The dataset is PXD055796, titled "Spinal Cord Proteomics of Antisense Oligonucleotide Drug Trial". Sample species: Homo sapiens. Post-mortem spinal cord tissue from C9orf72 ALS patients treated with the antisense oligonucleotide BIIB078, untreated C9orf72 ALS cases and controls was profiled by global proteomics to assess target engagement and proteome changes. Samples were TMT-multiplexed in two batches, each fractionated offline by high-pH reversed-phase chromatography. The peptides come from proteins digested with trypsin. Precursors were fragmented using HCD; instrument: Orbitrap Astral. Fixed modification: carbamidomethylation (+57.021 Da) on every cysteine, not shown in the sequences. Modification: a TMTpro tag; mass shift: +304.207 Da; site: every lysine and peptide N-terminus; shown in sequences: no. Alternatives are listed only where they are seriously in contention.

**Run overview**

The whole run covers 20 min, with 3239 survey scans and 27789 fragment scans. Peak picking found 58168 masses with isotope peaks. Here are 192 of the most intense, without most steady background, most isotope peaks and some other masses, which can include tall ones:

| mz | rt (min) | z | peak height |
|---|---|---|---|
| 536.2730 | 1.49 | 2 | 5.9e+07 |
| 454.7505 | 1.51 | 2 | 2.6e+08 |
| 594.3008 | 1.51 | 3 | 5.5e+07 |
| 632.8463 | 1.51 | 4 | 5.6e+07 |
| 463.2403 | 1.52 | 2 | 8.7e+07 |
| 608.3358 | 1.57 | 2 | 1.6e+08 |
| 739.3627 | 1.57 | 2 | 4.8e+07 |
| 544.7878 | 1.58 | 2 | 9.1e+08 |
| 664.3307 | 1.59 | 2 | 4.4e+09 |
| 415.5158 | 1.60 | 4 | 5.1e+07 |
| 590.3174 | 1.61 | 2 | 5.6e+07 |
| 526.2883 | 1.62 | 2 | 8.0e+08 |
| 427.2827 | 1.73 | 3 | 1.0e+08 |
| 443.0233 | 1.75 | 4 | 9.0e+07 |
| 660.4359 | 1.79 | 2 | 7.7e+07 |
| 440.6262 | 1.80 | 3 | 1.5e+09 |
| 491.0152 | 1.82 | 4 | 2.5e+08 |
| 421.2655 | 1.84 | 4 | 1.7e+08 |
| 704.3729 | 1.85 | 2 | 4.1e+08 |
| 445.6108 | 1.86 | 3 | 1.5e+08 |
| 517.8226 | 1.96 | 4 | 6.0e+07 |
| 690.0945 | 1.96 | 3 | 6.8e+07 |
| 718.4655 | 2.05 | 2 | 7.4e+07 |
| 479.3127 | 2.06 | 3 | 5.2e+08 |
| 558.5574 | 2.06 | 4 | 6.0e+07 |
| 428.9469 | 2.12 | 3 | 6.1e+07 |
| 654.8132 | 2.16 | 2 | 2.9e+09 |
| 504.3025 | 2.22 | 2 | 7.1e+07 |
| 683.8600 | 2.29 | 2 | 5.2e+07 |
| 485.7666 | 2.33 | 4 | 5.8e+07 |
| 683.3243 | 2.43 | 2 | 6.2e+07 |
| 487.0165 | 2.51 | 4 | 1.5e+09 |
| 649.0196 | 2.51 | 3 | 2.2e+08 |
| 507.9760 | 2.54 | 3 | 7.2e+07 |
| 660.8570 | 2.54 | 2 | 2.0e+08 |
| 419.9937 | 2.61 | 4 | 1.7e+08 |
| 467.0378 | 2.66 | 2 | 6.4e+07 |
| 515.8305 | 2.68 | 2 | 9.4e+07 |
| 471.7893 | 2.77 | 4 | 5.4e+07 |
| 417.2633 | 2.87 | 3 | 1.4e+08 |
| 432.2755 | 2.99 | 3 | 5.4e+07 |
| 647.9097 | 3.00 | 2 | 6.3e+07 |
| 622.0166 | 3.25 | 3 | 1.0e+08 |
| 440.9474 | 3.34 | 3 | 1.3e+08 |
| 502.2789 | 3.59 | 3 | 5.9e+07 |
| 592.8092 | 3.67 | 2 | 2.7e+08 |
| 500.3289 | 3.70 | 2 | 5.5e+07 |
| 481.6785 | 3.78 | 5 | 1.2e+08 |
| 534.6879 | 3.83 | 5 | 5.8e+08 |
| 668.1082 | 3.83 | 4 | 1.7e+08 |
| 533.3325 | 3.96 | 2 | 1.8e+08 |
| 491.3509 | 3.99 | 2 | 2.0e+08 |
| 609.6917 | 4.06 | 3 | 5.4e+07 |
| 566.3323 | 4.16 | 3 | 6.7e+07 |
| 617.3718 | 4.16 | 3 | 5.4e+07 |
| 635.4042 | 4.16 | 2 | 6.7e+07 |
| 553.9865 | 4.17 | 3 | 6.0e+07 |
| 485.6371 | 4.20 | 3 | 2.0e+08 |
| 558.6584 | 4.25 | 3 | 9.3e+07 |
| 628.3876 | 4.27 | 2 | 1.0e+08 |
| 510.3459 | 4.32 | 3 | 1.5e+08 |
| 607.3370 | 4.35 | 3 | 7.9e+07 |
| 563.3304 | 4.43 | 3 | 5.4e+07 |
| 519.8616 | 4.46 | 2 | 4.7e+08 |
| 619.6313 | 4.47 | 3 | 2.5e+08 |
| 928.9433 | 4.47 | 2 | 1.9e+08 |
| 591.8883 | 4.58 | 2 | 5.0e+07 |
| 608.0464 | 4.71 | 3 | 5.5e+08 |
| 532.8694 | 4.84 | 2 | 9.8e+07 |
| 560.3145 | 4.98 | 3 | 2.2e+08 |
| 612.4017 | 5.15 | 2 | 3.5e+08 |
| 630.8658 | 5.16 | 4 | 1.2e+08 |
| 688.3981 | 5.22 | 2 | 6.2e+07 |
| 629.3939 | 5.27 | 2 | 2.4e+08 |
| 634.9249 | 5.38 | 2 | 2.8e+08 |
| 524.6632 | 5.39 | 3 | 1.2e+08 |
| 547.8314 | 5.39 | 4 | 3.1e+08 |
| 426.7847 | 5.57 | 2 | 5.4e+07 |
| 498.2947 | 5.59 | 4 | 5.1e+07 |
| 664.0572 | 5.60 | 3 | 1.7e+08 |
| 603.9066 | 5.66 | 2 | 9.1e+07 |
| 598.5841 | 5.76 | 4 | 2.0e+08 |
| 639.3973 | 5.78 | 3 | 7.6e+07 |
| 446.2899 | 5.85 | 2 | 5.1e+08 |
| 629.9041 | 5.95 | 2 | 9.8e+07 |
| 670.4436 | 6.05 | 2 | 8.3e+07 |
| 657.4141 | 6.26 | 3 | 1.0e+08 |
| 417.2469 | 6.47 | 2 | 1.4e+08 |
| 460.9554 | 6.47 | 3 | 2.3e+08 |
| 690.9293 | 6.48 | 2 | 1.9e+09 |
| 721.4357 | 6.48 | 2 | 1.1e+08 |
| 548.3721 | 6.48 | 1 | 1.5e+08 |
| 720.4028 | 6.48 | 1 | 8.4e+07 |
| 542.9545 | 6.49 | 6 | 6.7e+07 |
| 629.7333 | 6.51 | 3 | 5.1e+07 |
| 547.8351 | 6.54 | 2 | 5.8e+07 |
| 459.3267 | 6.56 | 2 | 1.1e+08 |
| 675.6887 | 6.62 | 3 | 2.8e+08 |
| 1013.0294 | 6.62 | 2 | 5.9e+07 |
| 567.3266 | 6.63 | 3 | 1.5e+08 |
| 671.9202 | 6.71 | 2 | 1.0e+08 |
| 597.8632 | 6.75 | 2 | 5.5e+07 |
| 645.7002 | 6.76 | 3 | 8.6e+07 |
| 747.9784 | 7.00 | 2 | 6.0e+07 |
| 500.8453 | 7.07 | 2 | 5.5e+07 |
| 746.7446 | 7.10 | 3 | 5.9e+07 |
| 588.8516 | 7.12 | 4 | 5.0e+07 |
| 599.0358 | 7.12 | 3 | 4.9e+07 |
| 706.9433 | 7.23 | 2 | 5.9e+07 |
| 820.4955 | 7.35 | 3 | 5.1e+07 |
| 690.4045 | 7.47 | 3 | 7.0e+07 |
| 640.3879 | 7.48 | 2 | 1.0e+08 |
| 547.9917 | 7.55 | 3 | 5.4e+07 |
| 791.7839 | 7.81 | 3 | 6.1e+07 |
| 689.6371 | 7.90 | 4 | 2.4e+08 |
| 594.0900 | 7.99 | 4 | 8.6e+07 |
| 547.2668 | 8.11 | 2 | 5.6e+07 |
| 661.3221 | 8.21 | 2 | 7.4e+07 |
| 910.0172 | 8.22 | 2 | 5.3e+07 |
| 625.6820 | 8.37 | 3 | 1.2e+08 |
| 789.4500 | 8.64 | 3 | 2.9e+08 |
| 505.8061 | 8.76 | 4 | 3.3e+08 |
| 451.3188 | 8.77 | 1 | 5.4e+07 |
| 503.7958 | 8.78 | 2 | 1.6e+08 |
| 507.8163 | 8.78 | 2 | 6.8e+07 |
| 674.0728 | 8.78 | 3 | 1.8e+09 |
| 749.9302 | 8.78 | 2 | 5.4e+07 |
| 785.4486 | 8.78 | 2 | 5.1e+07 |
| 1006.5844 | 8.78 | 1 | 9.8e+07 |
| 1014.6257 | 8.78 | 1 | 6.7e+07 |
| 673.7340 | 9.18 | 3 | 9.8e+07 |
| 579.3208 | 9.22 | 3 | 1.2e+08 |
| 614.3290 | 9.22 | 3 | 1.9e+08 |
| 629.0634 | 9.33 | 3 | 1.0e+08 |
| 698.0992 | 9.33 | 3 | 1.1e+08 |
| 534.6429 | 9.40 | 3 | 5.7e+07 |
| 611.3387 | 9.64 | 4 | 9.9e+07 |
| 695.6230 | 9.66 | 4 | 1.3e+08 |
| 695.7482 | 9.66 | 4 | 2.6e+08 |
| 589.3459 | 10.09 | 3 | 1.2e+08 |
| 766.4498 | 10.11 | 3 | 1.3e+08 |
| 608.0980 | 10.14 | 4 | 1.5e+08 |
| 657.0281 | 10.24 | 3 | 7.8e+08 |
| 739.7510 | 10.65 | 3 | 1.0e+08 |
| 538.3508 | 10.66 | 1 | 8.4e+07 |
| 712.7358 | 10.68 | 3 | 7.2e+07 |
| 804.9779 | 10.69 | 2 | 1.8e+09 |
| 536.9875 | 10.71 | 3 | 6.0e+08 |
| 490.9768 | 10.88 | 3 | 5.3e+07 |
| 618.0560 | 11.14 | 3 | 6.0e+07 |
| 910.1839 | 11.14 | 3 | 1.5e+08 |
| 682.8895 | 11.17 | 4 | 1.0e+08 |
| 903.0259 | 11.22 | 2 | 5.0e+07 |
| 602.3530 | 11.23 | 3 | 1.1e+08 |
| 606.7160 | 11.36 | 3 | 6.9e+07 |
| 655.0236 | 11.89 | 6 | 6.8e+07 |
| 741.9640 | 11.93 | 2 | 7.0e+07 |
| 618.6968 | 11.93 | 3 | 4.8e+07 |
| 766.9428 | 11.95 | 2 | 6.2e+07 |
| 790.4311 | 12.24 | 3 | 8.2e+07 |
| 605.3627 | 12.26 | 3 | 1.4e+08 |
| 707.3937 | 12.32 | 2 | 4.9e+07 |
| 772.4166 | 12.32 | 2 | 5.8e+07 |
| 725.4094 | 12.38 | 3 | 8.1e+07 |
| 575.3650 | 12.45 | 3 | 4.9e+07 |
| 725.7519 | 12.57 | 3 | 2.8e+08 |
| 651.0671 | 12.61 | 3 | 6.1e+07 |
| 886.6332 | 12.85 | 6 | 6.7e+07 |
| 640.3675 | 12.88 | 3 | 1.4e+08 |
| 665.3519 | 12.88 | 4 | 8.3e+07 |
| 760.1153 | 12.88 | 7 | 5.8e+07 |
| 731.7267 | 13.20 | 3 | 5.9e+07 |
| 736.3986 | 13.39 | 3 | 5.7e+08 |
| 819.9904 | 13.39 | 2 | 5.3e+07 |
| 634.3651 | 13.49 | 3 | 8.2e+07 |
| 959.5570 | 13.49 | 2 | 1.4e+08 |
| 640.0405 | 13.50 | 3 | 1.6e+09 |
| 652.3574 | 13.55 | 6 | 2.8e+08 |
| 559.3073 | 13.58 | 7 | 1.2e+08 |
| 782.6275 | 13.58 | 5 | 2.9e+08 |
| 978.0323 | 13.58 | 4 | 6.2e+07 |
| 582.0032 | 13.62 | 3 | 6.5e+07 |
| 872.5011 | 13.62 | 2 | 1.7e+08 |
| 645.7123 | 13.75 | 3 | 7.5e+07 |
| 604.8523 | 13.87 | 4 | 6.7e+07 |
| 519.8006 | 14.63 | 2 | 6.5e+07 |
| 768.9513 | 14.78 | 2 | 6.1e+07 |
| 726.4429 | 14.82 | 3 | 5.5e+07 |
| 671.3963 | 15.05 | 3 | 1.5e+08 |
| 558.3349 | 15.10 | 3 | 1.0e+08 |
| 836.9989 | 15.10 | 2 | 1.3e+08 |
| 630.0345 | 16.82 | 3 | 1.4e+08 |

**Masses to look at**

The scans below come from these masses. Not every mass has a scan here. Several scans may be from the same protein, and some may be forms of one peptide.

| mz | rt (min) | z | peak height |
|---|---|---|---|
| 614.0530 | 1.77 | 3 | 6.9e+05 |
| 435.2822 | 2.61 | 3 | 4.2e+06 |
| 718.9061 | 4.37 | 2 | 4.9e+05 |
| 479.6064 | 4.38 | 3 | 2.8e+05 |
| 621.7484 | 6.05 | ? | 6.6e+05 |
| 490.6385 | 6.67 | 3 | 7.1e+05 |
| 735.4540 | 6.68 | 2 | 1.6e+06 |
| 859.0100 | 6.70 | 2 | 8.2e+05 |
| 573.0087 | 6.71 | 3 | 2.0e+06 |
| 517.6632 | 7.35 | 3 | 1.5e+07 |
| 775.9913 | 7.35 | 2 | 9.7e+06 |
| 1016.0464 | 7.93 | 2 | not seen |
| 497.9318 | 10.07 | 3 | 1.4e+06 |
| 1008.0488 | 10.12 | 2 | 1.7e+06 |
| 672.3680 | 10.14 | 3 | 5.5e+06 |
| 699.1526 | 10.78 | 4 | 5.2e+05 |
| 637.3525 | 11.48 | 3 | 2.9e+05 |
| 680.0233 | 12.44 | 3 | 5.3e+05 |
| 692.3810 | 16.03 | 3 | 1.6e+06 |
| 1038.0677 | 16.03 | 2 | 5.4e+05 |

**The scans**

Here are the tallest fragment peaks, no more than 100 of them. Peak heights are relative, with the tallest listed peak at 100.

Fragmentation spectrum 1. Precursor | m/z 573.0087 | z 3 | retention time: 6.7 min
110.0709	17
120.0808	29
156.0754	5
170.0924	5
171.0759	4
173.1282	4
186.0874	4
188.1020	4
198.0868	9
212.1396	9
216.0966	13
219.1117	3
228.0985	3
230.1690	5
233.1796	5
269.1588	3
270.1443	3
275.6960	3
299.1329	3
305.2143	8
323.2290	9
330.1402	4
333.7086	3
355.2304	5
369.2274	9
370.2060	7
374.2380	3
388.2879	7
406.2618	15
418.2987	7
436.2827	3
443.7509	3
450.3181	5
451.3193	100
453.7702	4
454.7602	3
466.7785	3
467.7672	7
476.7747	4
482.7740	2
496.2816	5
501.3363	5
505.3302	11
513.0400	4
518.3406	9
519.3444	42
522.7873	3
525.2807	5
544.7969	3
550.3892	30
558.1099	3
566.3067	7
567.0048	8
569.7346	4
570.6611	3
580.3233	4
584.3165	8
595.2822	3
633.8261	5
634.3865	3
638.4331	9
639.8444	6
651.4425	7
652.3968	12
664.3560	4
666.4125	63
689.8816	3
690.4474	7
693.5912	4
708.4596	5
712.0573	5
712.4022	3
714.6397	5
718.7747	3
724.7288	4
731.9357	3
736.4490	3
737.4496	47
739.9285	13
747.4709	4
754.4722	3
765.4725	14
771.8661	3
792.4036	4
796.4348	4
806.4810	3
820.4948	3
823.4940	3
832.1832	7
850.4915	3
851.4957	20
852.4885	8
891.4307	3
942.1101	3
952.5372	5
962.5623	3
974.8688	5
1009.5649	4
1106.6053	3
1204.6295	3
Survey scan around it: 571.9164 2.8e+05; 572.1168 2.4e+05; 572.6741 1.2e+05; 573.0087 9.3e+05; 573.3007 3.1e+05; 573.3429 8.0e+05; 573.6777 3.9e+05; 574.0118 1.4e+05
Likeliest peptide: TLFANTGGTVK (prob. 0.99)
Assignments:
  120.0808 F immonium
  186.0874 int. AN
  188.1020 int. NT-CO
  198.0868 int. NT-H2O
  216.0966 int. NT
  219.1117 int. FA
  275.6960 y2 2+
  305.2143 whole tag
  330.1402 int. NTGG
  374.2380 y5-H2O 2+
  406.2618 b1
  451.3193 y1
  501.3363 b2-H2O
  519.3444 b2
  550.3892 y2
  567.0048 precursor-H2O 3+
  651.4425 y3
  666.4125 b3
  690.4474 y4-H2O
  708.4596 y4
  737.4496 b4
  747.4709 y5-H2O
  765.4725 y5
  823.4940 a5
  851.4957 b5
  952.5372 b6
  962.5623 y7-H2O
  1009.5649 b7

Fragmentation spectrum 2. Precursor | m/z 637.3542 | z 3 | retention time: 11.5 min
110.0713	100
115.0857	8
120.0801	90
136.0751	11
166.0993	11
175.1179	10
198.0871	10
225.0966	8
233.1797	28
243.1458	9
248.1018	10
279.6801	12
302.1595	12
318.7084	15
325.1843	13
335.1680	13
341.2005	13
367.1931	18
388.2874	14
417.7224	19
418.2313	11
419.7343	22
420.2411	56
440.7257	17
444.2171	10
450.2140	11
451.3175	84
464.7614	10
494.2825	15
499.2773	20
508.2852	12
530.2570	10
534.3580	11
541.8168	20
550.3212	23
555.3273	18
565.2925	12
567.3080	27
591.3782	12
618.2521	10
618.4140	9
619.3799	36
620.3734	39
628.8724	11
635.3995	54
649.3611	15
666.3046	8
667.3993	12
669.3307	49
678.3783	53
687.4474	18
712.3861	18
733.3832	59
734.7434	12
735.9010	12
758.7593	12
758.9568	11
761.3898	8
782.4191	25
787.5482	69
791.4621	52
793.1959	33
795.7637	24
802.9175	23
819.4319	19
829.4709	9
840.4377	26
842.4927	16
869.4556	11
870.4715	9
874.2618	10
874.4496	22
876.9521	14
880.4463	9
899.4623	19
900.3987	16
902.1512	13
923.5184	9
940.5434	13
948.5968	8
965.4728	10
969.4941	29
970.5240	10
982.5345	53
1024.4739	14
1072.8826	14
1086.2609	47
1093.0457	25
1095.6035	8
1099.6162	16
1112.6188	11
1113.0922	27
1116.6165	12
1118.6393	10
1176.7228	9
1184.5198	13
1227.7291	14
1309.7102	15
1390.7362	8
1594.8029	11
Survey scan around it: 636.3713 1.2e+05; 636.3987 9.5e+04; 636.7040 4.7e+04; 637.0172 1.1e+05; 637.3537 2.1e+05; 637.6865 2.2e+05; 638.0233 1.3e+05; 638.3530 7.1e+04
Likeliest peptide: MELLHSLLPQGPDR (prob. 0.99)
Assignments:
  110.0713 H immonium
  175.1179 y1
  335.1680 y6 2+
  444.2171 y4
  464.7614 b5 2+
  499.2773 b6-H2O 2+
  508.2852 b6 2+
  565.2925 b2
  669.3307 y6
  678.3783 b3
  782.4191 y7
  791.4621 b4
  982.5345 y9

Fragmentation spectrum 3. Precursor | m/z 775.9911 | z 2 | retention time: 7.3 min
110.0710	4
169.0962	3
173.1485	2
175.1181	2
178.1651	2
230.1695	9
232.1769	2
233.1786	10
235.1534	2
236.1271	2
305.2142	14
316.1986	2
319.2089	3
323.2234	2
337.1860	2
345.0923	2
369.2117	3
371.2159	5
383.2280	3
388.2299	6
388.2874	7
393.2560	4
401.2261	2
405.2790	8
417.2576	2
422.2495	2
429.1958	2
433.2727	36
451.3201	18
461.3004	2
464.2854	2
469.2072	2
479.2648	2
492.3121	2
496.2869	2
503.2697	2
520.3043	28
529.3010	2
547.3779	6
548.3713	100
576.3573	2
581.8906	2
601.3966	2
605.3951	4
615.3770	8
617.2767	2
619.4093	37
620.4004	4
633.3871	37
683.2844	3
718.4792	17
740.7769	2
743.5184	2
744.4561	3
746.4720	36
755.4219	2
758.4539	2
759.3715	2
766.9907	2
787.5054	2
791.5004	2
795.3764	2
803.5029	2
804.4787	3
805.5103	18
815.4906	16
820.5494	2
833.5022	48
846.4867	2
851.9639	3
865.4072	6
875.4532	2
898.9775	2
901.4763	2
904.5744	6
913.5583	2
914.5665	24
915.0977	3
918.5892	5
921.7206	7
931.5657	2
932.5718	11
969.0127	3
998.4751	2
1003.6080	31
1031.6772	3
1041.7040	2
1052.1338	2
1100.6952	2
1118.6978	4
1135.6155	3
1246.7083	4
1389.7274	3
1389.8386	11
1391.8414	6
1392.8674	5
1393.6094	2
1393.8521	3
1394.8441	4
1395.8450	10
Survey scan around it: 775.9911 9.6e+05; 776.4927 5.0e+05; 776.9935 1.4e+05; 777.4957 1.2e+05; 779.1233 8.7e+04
Likeliest peptide: QSLLSVAPK (prob. 0.99)
Assignments:
  169.0962 int. AP
  305.2142 whole tag
  405.2790 a1
  433.2727 b1
  451.3201 y1
  492.3121 a2
  520.3043 b2
  548.3713 y2
  601.3966 y3-H2O
  605.3951 a3
  615.3770 b3-H2O
  619.4093 y3
  633.3871 b3
  718.4792 y4
  746.4720 b4
  766.9907 precursor-H2O 2+
  787.5054 y5-H2O
  805.5103 y5
  815.4906 b5-H2O
  833.5022 b5
  904.5744 a6
  914.5665 b6-H2O
  918.5892 y6
  932.5718 b6
  1003.6080 b7
  1031.6772 y7
  1100.6952 y8-H2O

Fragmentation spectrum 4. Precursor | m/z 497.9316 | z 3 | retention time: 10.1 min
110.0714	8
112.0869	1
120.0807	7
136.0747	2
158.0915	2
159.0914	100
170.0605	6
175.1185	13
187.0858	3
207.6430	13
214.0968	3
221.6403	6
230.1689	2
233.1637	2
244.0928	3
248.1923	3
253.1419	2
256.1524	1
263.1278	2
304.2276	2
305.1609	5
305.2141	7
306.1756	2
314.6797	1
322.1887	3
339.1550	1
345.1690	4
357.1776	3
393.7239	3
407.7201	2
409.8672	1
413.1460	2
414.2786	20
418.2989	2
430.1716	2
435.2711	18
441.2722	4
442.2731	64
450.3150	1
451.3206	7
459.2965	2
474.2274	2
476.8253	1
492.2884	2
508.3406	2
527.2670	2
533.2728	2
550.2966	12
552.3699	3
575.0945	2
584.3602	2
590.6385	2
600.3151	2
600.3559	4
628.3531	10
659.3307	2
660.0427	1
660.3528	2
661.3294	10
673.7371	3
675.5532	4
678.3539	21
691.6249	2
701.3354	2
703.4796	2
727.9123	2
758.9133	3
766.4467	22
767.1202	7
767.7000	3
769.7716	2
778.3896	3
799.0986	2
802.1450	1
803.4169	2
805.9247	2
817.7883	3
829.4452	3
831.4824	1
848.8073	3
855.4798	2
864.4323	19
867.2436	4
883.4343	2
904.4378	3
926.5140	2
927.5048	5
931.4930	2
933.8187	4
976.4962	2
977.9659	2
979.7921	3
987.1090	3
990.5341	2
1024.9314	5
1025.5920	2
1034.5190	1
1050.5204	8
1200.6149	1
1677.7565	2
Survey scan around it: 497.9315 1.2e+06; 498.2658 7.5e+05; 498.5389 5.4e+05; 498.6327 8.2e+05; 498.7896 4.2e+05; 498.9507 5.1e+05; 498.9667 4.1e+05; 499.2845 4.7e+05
Likeliest peptide: HWWQDLFR (prob. 0.99)
Assignments:
  110.0714 H immonium
  112.0869 R-NH3 immonium
  120.0807 F immonium
  158.0915 y1-NH3
  159.0914 W immonium
  175.1185 y1
  221.6403 b1 2+
  244.0928 int. QD
  305.1609 y2-NH3
  305.2141 whole tag
  314.6797 b2 2+
  322.1887 y2
  357.1776 int. QDL
  407.7201 b3 2+
  414.2786 a1
  430.1716 int. WQD
  435.2711 y3
  442.2731 b1
  533.2728 y4-NH3
  550.2966 y4
  600.3559 a2
  628.3531 b2
  659.3307 b7 2+
  660.3528 y5-H2O
  661.3294 y5-NH3
  678.3539 y5
  864.4323 y6
  1050.5204 y7

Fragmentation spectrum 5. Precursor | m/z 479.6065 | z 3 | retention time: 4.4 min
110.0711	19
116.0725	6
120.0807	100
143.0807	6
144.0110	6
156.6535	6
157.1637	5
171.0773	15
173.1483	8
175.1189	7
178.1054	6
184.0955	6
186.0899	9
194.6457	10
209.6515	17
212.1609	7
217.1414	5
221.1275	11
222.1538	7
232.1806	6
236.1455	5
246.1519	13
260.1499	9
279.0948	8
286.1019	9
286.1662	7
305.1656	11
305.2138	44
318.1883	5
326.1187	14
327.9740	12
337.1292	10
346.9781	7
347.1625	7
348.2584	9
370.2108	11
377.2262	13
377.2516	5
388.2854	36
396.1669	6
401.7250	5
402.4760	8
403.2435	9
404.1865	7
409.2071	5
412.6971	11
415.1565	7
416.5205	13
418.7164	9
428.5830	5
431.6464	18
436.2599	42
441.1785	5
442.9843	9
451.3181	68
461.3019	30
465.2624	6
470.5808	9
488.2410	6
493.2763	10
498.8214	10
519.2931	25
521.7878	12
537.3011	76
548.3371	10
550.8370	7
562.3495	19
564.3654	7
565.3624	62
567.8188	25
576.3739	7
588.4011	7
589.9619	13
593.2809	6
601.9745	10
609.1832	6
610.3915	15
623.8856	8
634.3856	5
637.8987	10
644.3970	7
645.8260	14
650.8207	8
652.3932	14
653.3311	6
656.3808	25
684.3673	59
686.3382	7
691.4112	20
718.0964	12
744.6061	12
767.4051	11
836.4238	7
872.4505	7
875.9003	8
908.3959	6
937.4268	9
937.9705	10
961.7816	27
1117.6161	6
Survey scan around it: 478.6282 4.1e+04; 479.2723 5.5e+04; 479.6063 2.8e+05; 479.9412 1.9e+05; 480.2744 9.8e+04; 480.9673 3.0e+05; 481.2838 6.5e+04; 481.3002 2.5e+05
Likeliest peptide: MTFTSNK (prob. 0.99)
Assignments:
  120.0807 F immonium
  305.2138 whole tag
  318.1883 y3-NH3 2+
  377.2262 y4 2+
  436.2599 b1
  451.3181 y1
  519.2931 b2-H2O
  537.3011 b2
  548.3371 y2-NH3
  565.3624 y2
  634.3856 y3-H2O
  652.3932 y3
  656.3808 a3
  684.3673 b3
  767.4051 b4-H2O
  872.4505 b5

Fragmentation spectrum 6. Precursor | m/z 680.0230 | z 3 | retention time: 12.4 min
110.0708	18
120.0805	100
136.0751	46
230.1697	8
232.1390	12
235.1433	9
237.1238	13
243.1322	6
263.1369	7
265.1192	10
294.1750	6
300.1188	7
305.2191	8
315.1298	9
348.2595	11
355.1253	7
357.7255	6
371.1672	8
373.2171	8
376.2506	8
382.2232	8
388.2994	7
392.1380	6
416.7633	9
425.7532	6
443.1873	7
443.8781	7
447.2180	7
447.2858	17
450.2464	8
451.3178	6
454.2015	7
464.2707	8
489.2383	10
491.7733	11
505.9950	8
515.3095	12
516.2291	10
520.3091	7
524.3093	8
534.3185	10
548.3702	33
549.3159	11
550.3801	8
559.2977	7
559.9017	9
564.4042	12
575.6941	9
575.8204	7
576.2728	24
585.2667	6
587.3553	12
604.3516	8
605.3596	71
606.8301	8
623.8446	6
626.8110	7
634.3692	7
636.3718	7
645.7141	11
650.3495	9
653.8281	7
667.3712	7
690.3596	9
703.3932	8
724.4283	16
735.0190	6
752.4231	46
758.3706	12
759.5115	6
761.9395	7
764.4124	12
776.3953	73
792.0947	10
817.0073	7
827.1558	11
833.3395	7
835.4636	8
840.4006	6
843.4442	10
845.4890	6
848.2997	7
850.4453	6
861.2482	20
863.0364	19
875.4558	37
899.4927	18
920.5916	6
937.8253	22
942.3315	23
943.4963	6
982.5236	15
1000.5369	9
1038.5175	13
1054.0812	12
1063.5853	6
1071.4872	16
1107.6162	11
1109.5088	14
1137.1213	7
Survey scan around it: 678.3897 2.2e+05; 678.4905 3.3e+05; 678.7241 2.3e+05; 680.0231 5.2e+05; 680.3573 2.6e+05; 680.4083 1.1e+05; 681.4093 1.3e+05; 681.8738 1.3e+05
Likeliest peptide: AASAFFTYVSLSQEGR (prob. 0.99)
Assignments:
  120.0805 F immonium
  136.0751 Y immonium
  232.1390 y2
  235.1433 int. YV-CO
  237.1238 int. TY-CO
  263.1369 int. YV
  265.1192 int. TY
  315.1298 int. QEG
  348.2595 a1
  376.2506 b1
  447.2858 b2
  489.2383 y4
  534.3185 b3
  576.2728 y5
  605.3596 b4
  724.4283 a5
  752.4231 b5
  758.3706 y7-H2O
  776.3953 y7
  875.4558 y8
  899.4927 b6
  982.5236 b7-H2O
  1000.5369 b7
  1038.5175 y9

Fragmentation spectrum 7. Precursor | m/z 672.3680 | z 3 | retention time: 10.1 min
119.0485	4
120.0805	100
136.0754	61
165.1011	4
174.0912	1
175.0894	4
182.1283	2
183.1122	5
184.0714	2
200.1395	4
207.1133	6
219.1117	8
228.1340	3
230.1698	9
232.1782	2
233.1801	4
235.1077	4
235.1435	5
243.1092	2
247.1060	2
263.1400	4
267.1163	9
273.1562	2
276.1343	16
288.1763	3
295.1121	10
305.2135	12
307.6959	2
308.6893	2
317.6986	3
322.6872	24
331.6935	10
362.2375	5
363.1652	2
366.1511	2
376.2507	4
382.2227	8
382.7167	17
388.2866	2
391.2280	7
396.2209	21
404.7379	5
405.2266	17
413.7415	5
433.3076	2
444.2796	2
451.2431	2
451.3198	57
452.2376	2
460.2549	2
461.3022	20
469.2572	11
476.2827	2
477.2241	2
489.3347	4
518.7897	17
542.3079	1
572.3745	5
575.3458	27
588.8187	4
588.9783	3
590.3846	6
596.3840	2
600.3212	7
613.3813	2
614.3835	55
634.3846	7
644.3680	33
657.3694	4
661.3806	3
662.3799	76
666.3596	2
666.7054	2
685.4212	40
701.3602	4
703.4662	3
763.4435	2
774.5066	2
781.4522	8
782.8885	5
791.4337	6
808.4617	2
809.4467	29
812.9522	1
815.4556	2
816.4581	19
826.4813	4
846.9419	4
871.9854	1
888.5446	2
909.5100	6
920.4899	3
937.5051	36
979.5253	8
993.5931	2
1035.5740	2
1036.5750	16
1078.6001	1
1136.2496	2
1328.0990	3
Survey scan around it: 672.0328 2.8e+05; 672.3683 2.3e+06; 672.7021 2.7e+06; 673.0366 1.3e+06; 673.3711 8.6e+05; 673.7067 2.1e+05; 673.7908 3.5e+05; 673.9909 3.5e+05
Likeliest peptide: GVNSFQVYMAYK (prob. 0.99)
Assignments:
  120.0805 F immonium
  136.0754 Y immonium
  200.1395 int. QV-CO
  207.1133 int. SF-CO
  228.1340 int. QV
  235.1077 int. SF
  235.1435 int. VY-CO
  263.1400 int. VY
  267.1163 int. YM-CO
  276.1343 int. FQ
  295.1121 int. YM
  305.2135 whole tag
  307.6959 y2 2+
  362.2375 b1
  363.1652 int. SFQ
  366.1511 int. YMA
  433.3076 a2
  451.3198 y1
  461.3022 b2
  575.3458 b3
  614.3835 y2
  634.3846 a4
  644.3680 b4-H2O
  662.3799 b4
  666.3596 precursor-H2O 3+
  685.4212 y3
  781.4522 a5
  791.4337 b5-H2O
  809.4467 b5
  816.4581 y4
  909.5100 a6
  920.4899 b6-NH3
  937.5051 b6
  979.5253 y5
  1036.5750 b7
  1078.6001 y6

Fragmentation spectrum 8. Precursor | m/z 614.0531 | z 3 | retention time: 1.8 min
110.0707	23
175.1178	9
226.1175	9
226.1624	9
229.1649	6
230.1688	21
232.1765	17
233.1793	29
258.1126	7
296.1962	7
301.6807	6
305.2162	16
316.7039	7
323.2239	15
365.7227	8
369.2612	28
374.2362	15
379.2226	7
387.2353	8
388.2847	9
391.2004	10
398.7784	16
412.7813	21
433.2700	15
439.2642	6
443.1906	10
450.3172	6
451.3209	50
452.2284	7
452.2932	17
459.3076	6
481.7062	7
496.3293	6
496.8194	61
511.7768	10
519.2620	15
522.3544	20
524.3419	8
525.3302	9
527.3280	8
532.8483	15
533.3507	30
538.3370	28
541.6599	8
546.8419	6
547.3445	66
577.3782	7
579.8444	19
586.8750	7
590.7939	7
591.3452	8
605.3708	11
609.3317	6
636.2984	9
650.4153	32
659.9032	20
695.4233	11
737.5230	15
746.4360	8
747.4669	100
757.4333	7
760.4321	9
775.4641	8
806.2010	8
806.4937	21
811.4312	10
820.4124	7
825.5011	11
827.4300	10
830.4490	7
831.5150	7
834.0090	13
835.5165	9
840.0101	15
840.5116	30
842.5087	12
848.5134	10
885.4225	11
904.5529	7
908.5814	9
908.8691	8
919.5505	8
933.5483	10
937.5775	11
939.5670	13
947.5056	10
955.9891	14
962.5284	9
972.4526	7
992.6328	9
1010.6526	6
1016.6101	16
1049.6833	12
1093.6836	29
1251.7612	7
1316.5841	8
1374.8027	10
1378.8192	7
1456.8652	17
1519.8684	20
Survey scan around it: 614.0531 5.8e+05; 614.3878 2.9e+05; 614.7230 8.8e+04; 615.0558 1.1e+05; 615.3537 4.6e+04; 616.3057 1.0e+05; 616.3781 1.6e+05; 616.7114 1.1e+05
Likeliest peptide: KSPATPQAK (prob. 0.99)
Assignments:
  226.1175 int. PQ
  226.1624 y1 2+
  305.2162 whole tag
  365.7227 y4-NH3 2+
  369.2612 b1 2+
  374.2362 y4 2+
  412.7813 b2 2+
  451.3209 y1
  452.2932 b3-H2O 2+
  496.8194 b4 2+
  522.3544 y2
  538.3370 b5-H2O 2+
  547.3445 b5 2+
  586.8750 b6-H2O 2+
  650.4153 y3
  659.9032 b7 2+
  695.4233 b8 2+
  737.5230 b1
  747.4669 y4
  848.5134 y5
  919.5505 y6
  992.6328 b4
  1016.6101 y7
  1093.6836 b5

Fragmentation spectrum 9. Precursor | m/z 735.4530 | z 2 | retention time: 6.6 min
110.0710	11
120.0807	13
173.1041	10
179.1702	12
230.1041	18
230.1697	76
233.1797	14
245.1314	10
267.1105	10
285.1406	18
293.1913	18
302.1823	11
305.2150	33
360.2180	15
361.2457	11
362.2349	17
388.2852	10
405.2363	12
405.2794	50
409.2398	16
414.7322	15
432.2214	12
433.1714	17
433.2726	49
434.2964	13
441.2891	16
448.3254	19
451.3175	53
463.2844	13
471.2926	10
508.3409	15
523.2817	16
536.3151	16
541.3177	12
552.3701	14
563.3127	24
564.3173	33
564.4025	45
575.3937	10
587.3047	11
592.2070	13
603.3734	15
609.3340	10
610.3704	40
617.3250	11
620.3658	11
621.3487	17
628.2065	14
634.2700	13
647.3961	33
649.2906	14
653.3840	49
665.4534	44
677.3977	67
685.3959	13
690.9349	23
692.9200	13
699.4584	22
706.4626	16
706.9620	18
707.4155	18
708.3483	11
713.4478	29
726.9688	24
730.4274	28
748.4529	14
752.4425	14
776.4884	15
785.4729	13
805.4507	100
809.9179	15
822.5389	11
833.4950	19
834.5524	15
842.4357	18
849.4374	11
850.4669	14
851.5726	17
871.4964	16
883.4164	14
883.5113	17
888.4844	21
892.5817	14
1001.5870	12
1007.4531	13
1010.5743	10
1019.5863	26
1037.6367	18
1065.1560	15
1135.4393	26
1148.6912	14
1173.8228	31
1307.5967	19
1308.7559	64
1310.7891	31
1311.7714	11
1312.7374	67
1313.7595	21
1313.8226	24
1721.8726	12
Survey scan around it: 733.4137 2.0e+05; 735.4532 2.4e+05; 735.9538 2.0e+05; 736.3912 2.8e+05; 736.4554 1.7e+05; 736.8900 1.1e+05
Likeliest peptide: QMLQTLK (prob. 0.98)
Assignments:
  305.2150 whole tag
  405.2794 a1
  433.2726 b1
  434.2964 y1-NH3
  451.3175 y1
  536.3151 a2
  564.3173 b2
  564.4025 y2
  665.4534 y3
  677.3977 b3
  776.4884 y4-NH3
  805.4507 b4
  888.4844 b5-H2O
  1001.5870 b6-H2O
  1019.5863 b6
  1037.6367 y6

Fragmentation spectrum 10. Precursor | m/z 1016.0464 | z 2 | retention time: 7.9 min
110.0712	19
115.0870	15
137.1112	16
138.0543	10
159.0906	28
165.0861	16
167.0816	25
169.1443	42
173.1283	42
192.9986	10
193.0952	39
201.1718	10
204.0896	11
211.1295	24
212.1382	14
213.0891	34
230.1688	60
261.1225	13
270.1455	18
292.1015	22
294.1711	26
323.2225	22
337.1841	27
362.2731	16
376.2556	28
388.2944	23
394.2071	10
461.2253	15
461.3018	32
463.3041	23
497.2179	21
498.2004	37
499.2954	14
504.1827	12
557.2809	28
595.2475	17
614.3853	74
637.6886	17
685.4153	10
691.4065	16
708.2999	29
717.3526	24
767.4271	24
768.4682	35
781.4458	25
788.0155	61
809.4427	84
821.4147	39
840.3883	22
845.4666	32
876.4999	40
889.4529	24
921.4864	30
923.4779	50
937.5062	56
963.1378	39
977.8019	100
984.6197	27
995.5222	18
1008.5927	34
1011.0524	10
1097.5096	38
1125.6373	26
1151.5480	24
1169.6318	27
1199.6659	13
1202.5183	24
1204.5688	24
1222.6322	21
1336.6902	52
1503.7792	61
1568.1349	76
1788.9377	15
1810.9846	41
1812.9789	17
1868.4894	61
Against scan 7, this peptide measures about 16.00 Da heavier. The peaks in common include scan 7's b2, b5, b6, y2 and y3. Moved by the same mass: scan 7's y5 to 995.5222.
Likeliest peptide: GVNSFQVYM(+15.99)AYK (prob. 0.90)
Assignments:
  461.3018 b2
  614.3853 y2
  685.4153 y3
  781.4458 a5
  809.4427 b5
  937.5062 b6
  995.5222 y5
  1222.6322 y7

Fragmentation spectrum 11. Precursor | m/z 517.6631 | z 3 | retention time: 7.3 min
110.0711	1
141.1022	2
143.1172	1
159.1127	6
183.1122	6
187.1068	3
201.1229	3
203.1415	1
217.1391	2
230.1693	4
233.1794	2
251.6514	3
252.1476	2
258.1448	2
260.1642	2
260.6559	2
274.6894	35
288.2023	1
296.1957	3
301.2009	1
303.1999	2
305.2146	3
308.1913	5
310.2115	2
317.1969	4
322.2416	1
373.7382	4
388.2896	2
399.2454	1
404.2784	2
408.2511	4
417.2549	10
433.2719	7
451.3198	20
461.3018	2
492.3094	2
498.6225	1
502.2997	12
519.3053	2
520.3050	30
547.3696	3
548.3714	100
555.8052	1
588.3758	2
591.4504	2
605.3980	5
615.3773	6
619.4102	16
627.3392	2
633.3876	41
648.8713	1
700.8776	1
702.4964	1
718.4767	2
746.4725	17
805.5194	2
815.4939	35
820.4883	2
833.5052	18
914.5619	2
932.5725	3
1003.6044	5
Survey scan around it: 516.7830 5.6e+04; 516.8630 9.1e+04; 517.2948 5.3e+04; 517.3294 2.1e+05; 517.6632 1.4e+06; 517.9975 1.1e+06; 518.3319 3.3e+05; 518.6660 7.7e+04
The same neutral mass as scan 3, at another charge and at about the same time. Shared peaks include that scan's b4, b5, b6, b7, y1, y2, y3 and y4.
Likeliest peptide: QSLLSVAPK (prob. 0.99)
Assignments:
  159.1127 int. SV-CO
  183.1122 int. SL-H2O
  187.1068 int. SV
  201.1229 int. SL
  258.1448 int. SVA
  274.6894 y2 2+
  305.2146 whole tag
  310.2115 y3 2+
  433.2719 b1
  451.3198 y1
  492.3094 a2
  520.3050 b2
  548.3714 y2
  605.3980 a3
  615.3773 b3-H2O
  619.4102 y3
  633.3876 b3
  718.4767 y4
  746.4725 b4
  815.4939 b5-H2O
  833.5052 b5
  914.5619 b6-H2O
  932.5725 b6
  1003.6044 b7

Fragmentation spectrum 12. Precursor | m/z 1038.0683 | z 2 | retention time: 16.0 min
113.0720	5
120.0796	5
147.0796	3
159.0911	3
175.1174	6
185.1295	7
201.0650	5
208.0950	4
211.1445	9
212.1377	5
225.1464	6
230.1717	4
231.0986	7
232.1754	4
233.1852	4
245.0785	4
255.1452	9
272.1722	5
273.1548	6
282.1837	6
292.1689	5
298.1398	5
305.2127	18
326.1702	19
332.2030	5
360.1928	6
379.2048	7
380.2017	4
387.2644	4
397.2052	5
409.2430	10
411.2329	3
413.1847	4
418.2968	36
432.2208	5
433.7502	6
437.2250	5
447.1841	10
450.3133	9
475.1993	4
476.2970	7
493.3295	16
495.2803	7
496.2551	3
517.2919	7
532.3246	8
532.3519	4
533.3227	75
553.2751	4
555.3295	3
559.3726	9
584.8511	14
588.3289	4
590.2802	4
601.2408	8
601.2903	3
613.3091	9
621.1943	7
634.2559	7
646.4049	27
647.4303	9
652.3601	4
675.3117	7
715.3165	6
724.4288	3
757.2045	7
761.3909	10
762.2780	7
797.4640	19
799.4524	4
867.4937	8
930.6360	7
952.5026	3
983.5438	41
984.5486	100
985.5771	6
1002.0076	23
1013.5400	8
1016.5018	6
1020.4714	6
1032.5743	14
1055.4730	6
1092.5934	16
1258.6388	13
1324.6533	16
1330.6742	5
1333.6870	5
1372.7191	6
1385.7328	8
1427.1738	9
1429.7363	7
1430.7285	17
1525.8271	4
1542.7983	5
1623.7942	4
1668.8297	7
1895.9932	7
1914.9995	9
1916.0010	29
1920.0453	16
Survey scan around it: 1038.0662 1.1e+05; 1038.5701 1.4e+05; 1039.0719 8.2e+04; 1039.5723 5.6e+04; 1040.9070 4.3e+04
Likeliest peptide: IDIPSFDWPIAPFPR (prob. 0.99)
Assignments:
  120.0796 F immonium
  159.0911 W immonium
  175.1174 y1
  255.1452 y2-NH3
  272.1722 y2
  305.2127 whole tag
  326.1702 int. DIP
  418.2968 b1
  447.1841 int. PSFD
  533.3227 b2
  646.4049 b3
  797.4640 y7
  983.5438 y8
  1092.5934 b7
  1429.7363 y12
  1542.7983 y13

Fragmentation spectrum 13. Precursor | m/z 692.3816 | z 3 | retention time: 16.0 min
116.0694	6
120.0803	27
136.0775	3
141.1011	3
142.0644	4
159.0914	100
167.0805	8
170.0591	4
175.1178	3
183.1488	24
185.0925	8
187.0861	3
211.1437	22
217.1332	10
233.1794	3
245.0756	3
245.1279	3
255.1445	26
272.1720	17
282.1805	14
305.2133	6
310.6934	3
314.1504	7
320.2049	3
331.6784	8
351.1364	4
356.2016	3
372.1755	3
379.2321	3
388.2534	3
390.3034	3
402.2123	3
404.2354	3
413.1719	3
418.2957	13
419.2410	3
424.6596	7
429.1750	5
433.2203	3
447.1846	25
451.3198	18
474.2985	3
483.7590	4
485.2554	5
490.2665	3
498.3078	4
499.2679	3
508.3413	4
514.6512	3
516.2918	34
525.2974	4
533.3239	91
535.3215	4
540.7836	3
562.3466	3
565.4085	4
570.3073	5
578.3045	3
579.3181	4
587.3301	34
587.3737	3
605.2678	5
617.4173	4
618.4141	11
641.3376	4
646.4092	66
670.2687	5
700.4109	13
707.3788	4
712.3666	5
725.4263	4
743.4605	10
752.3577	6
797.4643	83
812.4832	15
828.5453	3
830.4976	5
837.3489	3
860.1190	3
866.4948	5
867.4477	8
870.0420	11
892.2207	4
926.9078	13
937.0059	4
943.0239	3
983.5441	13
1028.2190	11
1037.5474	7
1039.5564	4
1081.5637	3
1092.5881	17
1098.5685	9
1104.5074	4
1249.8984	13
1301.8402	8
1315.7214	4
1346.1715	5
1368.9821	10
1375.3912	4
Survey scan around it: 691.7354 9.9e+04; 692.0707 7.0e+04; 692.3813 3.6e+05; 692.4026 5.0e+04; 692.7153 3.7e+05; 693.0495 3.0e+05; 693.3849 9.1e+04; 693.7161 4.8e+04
Same neutral mass as scan 12, in a different charge state and at about the same time. Shared peaks include that scan's b1, b2, b3, b7, y1, y2, y7 and y8.
Likeliest peptide: IDIPSFDWPIAPFPR (prob. 0.99)
Assignments:
  120.0803 F immonium
  159.0914 W immonium
  167.0805 int. PS-H2O
  175.1178 y1
  183.1488 int. IP-CO
  185.0925 int. PS
  211.1437 int. IP
  217.1332 int. PF-CO
  245.1279 int. PF
  255.1445 y2-NH3
  272.1720 y2
  282.1805 int. PIA
  305.2133 whole tag
  379.2321 int. PIAP
  390.3034 a1
  402.2123 y3-NH3
  418.2957 b1
  419.2410 y3
  447.1846 int. PSFD
  483.7590 y8-NH3 2+
  499.2679 y4-NH3
  516.2918 y4
  533.3239 b2
  540.7836 y9-H2O 2+
  570.3073 y5-NH3
  587.3301 y5
  618.4141 a3
  646.4092 b3
  700.4109 y6
  743.4605 b4
  797.4643 y7
  812.4832 b5-H2O
  830.4976 b5
  983.5441 y8
  1092.5881 b7
  1098.5685 y9

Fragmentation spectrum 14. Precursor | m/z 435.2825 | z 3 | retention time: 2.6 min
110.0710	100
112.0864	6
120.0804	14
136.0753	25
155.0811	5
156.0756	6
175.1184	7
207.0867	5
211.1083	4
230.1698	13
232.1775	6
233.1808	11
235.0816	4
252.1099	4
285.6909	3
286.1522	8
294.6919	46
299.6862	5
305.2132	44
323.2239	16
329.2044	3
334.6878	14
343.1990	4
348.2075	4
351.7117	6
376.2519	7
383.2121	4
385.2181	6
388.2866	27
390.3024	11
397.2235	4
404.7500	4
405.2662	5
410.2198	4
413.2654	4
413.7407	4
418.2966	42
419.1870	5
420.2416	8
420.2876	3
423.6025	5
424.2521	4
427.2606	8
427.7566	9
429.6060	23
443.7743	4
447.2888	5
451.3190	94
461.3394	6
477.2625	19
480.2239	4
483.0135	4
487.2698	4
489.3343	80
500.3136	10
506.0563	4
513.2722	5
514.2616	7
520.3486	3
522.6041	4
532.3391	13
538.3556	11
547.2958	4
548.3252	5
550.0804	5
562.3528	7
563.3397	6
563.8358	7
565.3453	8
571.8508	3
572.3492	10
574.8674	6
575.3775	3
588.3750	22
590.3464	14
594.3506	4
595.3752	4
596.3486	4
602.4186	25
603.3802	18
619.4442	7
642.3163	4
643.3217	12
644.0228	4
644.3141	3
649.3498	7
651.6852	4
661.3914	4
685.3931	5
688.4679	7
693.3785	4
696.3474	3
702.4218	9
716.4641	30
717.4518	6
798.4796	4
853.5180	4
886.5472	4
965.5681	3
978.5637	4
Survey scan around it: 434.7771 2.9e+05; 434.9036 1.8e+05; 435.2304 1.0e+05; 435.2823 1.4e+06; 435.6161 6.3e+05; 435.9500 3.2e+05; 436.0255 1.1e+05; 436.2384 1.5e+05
Likeliest peptide: LLAGGHK (prob. 0.30); LIAGGHK (prob. 0.30); other (prob. 0.40)
Assignments (top candidate):
  110.0710 H immonium
  252.1099 int. GGH
  294.6919 y2 2+
  305.2132 whole tag
  343.1990 y4-NH3 2+
  351.7117 y4 2+
  390.3024 a1
  418.2966 b1
  427.2606 b6 2+
  429.6060 precursor-NH3 3+
  443.7743 y6 2+
  451.3190 y1
  588.3750 y2
  602.4186 b3
  685.3931 y4-NH3
  688.4679 a5
  702.4218 y4
  716.4641 b5
  853.5180 b6
  886.5472 y6

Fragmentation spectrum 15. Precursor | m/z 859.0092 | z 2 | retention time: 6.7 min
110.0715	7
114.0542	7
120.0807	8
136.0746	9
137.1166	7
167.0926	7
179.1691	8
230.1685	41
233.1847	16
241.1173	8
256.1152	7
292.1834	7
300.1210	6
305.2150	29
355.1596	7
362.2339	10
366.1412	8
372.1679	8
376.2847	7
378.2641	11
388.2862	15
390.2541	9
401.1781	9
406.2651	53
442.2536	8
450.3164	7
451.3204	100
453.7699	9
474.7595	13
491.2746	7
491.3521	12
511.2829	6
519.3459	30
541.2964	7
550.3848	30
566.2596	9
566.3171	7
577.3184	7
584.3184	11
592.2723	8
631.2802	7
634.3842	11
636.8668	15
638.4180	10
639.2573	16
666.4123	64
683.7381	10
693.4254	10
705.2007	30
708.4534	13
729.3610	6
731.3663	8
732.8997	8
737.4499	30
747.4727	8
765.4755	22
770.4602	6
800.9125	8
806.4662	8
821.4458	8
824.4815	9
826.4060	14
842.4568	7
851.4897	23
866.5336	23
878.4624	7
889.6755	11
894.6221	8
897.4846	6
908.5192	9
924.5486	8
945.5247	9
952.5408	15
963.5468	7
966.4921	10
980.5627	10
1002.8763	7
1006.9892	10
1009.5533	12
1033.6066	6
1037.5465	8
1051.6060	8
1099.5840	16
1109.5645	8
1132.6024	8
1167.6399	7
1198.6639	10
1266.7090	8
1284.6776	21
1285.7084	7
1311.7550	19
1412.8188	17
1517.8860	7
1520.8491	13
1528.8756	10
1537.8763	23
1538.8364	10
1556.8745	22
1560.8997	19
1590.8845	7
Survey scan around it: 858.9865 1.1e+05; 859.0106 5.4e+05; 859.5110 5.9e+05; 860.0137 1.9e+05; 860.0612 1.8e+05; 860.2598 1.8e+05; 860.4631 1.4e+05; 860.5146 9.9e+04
The same neutral mass as scan 1, at another charge and at about the same time. Shared peaks include scan 1's b4, b5, b6, b7, y1, y2, y4 and y5.
Likeliest peptide: TLFANTGGTVK (prob. 0.99)
Assignments:
  120.0807 F immonium
  305.2150 whole tag
  378.2641 a1
  406.2651 b1
  451.3204 y1
  491.3521 a2
  519.3459 b2
  550.3848 y2
  638.4180 a3
  666.4123 b3
  708.4534 y4
  737.4499 b4
  747.4727 y5-H2O
  765.4755 y5
  851.4897 b5
  866.5336 y6
  924.5486 a6
  952.5408 b6
  963.5468 y7-NH3
  980.5627 y7
  1009.5533 b7
  1033.6066 y8-H2O
  1051.6060 y8
  1167.6399 b9
  1198.6639 y9
  1266.7090 b10
  1311.7550 y10

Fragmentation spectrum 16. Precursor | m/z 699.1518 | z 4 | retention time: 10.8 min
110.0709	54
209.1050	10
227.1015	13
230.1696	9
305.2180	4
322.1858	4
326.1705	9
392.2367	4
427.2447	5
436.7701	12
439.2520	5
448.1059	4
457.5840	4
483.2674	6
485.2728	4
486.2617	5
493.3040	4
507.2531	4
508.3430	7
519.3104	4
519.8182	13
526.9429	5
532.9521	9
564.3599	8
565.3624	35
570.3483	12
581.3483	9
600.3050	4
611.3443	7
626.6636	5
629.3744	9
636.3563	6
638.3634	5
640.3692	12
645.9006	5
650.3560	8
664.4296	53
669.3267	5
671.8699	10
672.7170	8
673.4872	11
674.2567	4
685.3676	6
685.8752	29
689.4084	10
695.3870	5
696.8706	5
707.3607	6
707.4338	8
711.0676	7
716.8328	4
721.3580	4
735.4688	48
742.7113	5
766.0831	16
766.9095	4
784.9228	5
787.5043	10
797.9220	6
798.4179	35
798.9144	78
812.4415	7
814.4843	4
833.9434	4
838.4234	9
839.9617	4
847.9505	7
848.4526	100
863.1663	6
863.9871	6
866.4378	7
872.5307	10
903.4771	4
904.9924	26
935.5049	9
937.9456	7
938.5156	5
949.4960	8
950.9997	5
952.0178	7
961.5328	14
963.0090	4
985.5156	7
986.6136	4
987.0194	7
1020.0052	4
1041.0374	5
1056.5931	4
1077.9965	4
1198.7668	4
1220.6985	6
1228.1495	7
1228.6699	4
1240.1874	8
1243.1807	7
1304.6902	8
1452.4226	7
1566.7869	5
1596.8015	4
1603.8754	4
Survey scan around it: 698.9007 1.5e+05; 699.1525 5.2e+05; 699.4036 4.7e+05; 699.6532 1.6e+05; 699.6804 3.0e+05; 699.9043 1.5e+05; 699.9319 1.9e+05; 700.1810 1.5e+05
Likeliest peptide: KWDTCAPEVILHAVGGK (prob. 0.99)
Assignments:
  110.0709 H immonium
  209.1050 int. HA
  227.1015 int. PE
  322.1858 int. LHA
  326.1705 int. PEV
  436.7701 y6 2+
  439.2520 int. PEVI
  493.3040 y7 2+
  508.3430 y2
  519.8182 b3 2+
  565.3624 y3
  570.3483 b4 2+
  650.3560 b5 2+
  664.4296 y4
  685.8752 b6 2+
  735.4688 y5
  798.9144 b8 2+
  848.4526 b9 2+
  872.5307 y6
  904.9924 b10 2+
  961.5328 b11 2+
  1056.5931 b13-H2O 2+

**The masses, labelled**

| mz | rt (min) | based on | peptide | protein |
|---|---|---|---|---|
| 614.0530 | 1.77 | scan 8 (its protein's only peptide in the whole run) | KSPATPQAK | NAPG (rests on one peptide) |
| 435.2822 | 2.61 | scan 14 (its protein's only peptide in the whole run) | LLAGGHK (only a guess) | NAA35 (or a close relative), if the peptide is right (rests on one peptide) |
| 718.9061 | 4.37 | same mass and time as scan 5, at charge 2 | MTFTSNK | ACOT7 (or a close relative) |
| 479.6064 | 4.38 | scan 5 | MTFTSNK | ACOT7 (or a close relative) |
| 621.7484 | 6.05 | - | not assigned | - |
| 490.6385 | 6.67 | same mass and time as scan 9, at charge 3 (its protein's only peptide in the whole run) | QMLQTLK | FSD1L (rests on one peptide) |
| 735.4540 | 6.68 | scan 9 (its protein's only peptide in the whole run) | QMLQTLK | FSD1L (rests on one peptide) |
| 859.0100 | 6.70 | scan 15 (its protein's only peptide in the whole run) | TLFANTGGTVK | PTBP2 (rests on one peptide) |
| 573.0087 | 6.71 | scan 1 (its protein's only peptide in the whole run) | TLFANTGGTVK | PTBP2 (rests on one peptide) |
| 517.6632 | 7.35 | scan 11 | QSLLSVAPK | ABAT |
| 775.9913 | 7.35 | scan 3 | QSLLSVAPK | ABAT |
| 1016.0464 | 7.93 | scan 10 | GVNSFQVYM(+15.99)AYK | CRMP1 |
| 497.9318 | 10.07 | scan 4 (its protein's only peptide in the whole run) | HWWQDLFR | ARFGEF1 (or a close relative) (rests on one peptide) |
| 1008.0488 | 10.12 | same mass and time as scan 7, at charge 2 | GVNSFQVYMAYK | CRMP1 |
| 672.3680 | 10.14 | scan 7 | GVNSFQVYMAYK | CRMP1 |
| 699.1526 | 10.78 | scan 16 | KWDTCAPEVILHAVGGK | BPNT1 |
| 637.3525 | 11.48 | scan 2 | MELLHSLLPQGPDR | HERC1 |
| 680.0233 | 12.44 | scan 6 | AASAFFTYVSLSQEGR | ACOT7 |
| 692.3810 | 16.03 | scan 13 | IDIPSFDWPIAPFPR | ABAT |
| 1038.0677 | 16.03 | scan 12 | IDIPSFDWPIAPFPR | ABAT |

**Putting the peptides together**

- Scans 3, 11, 12 and 13: 2 peptides of 4-aminobutyrate aminotransferase, mitochondrial (ABAT, P80404). These scans cover residues 145-153 and 236-250 of its 500 residues.
- Scans 5 and 6: 2 peptides of Cytosolic acyl coenzyme A thioester hydrolase (ACOT7, O00154). These scans cover residues 296-302 and 325-340 of its 380 residues. 1 of the peptides could also come from a close relative.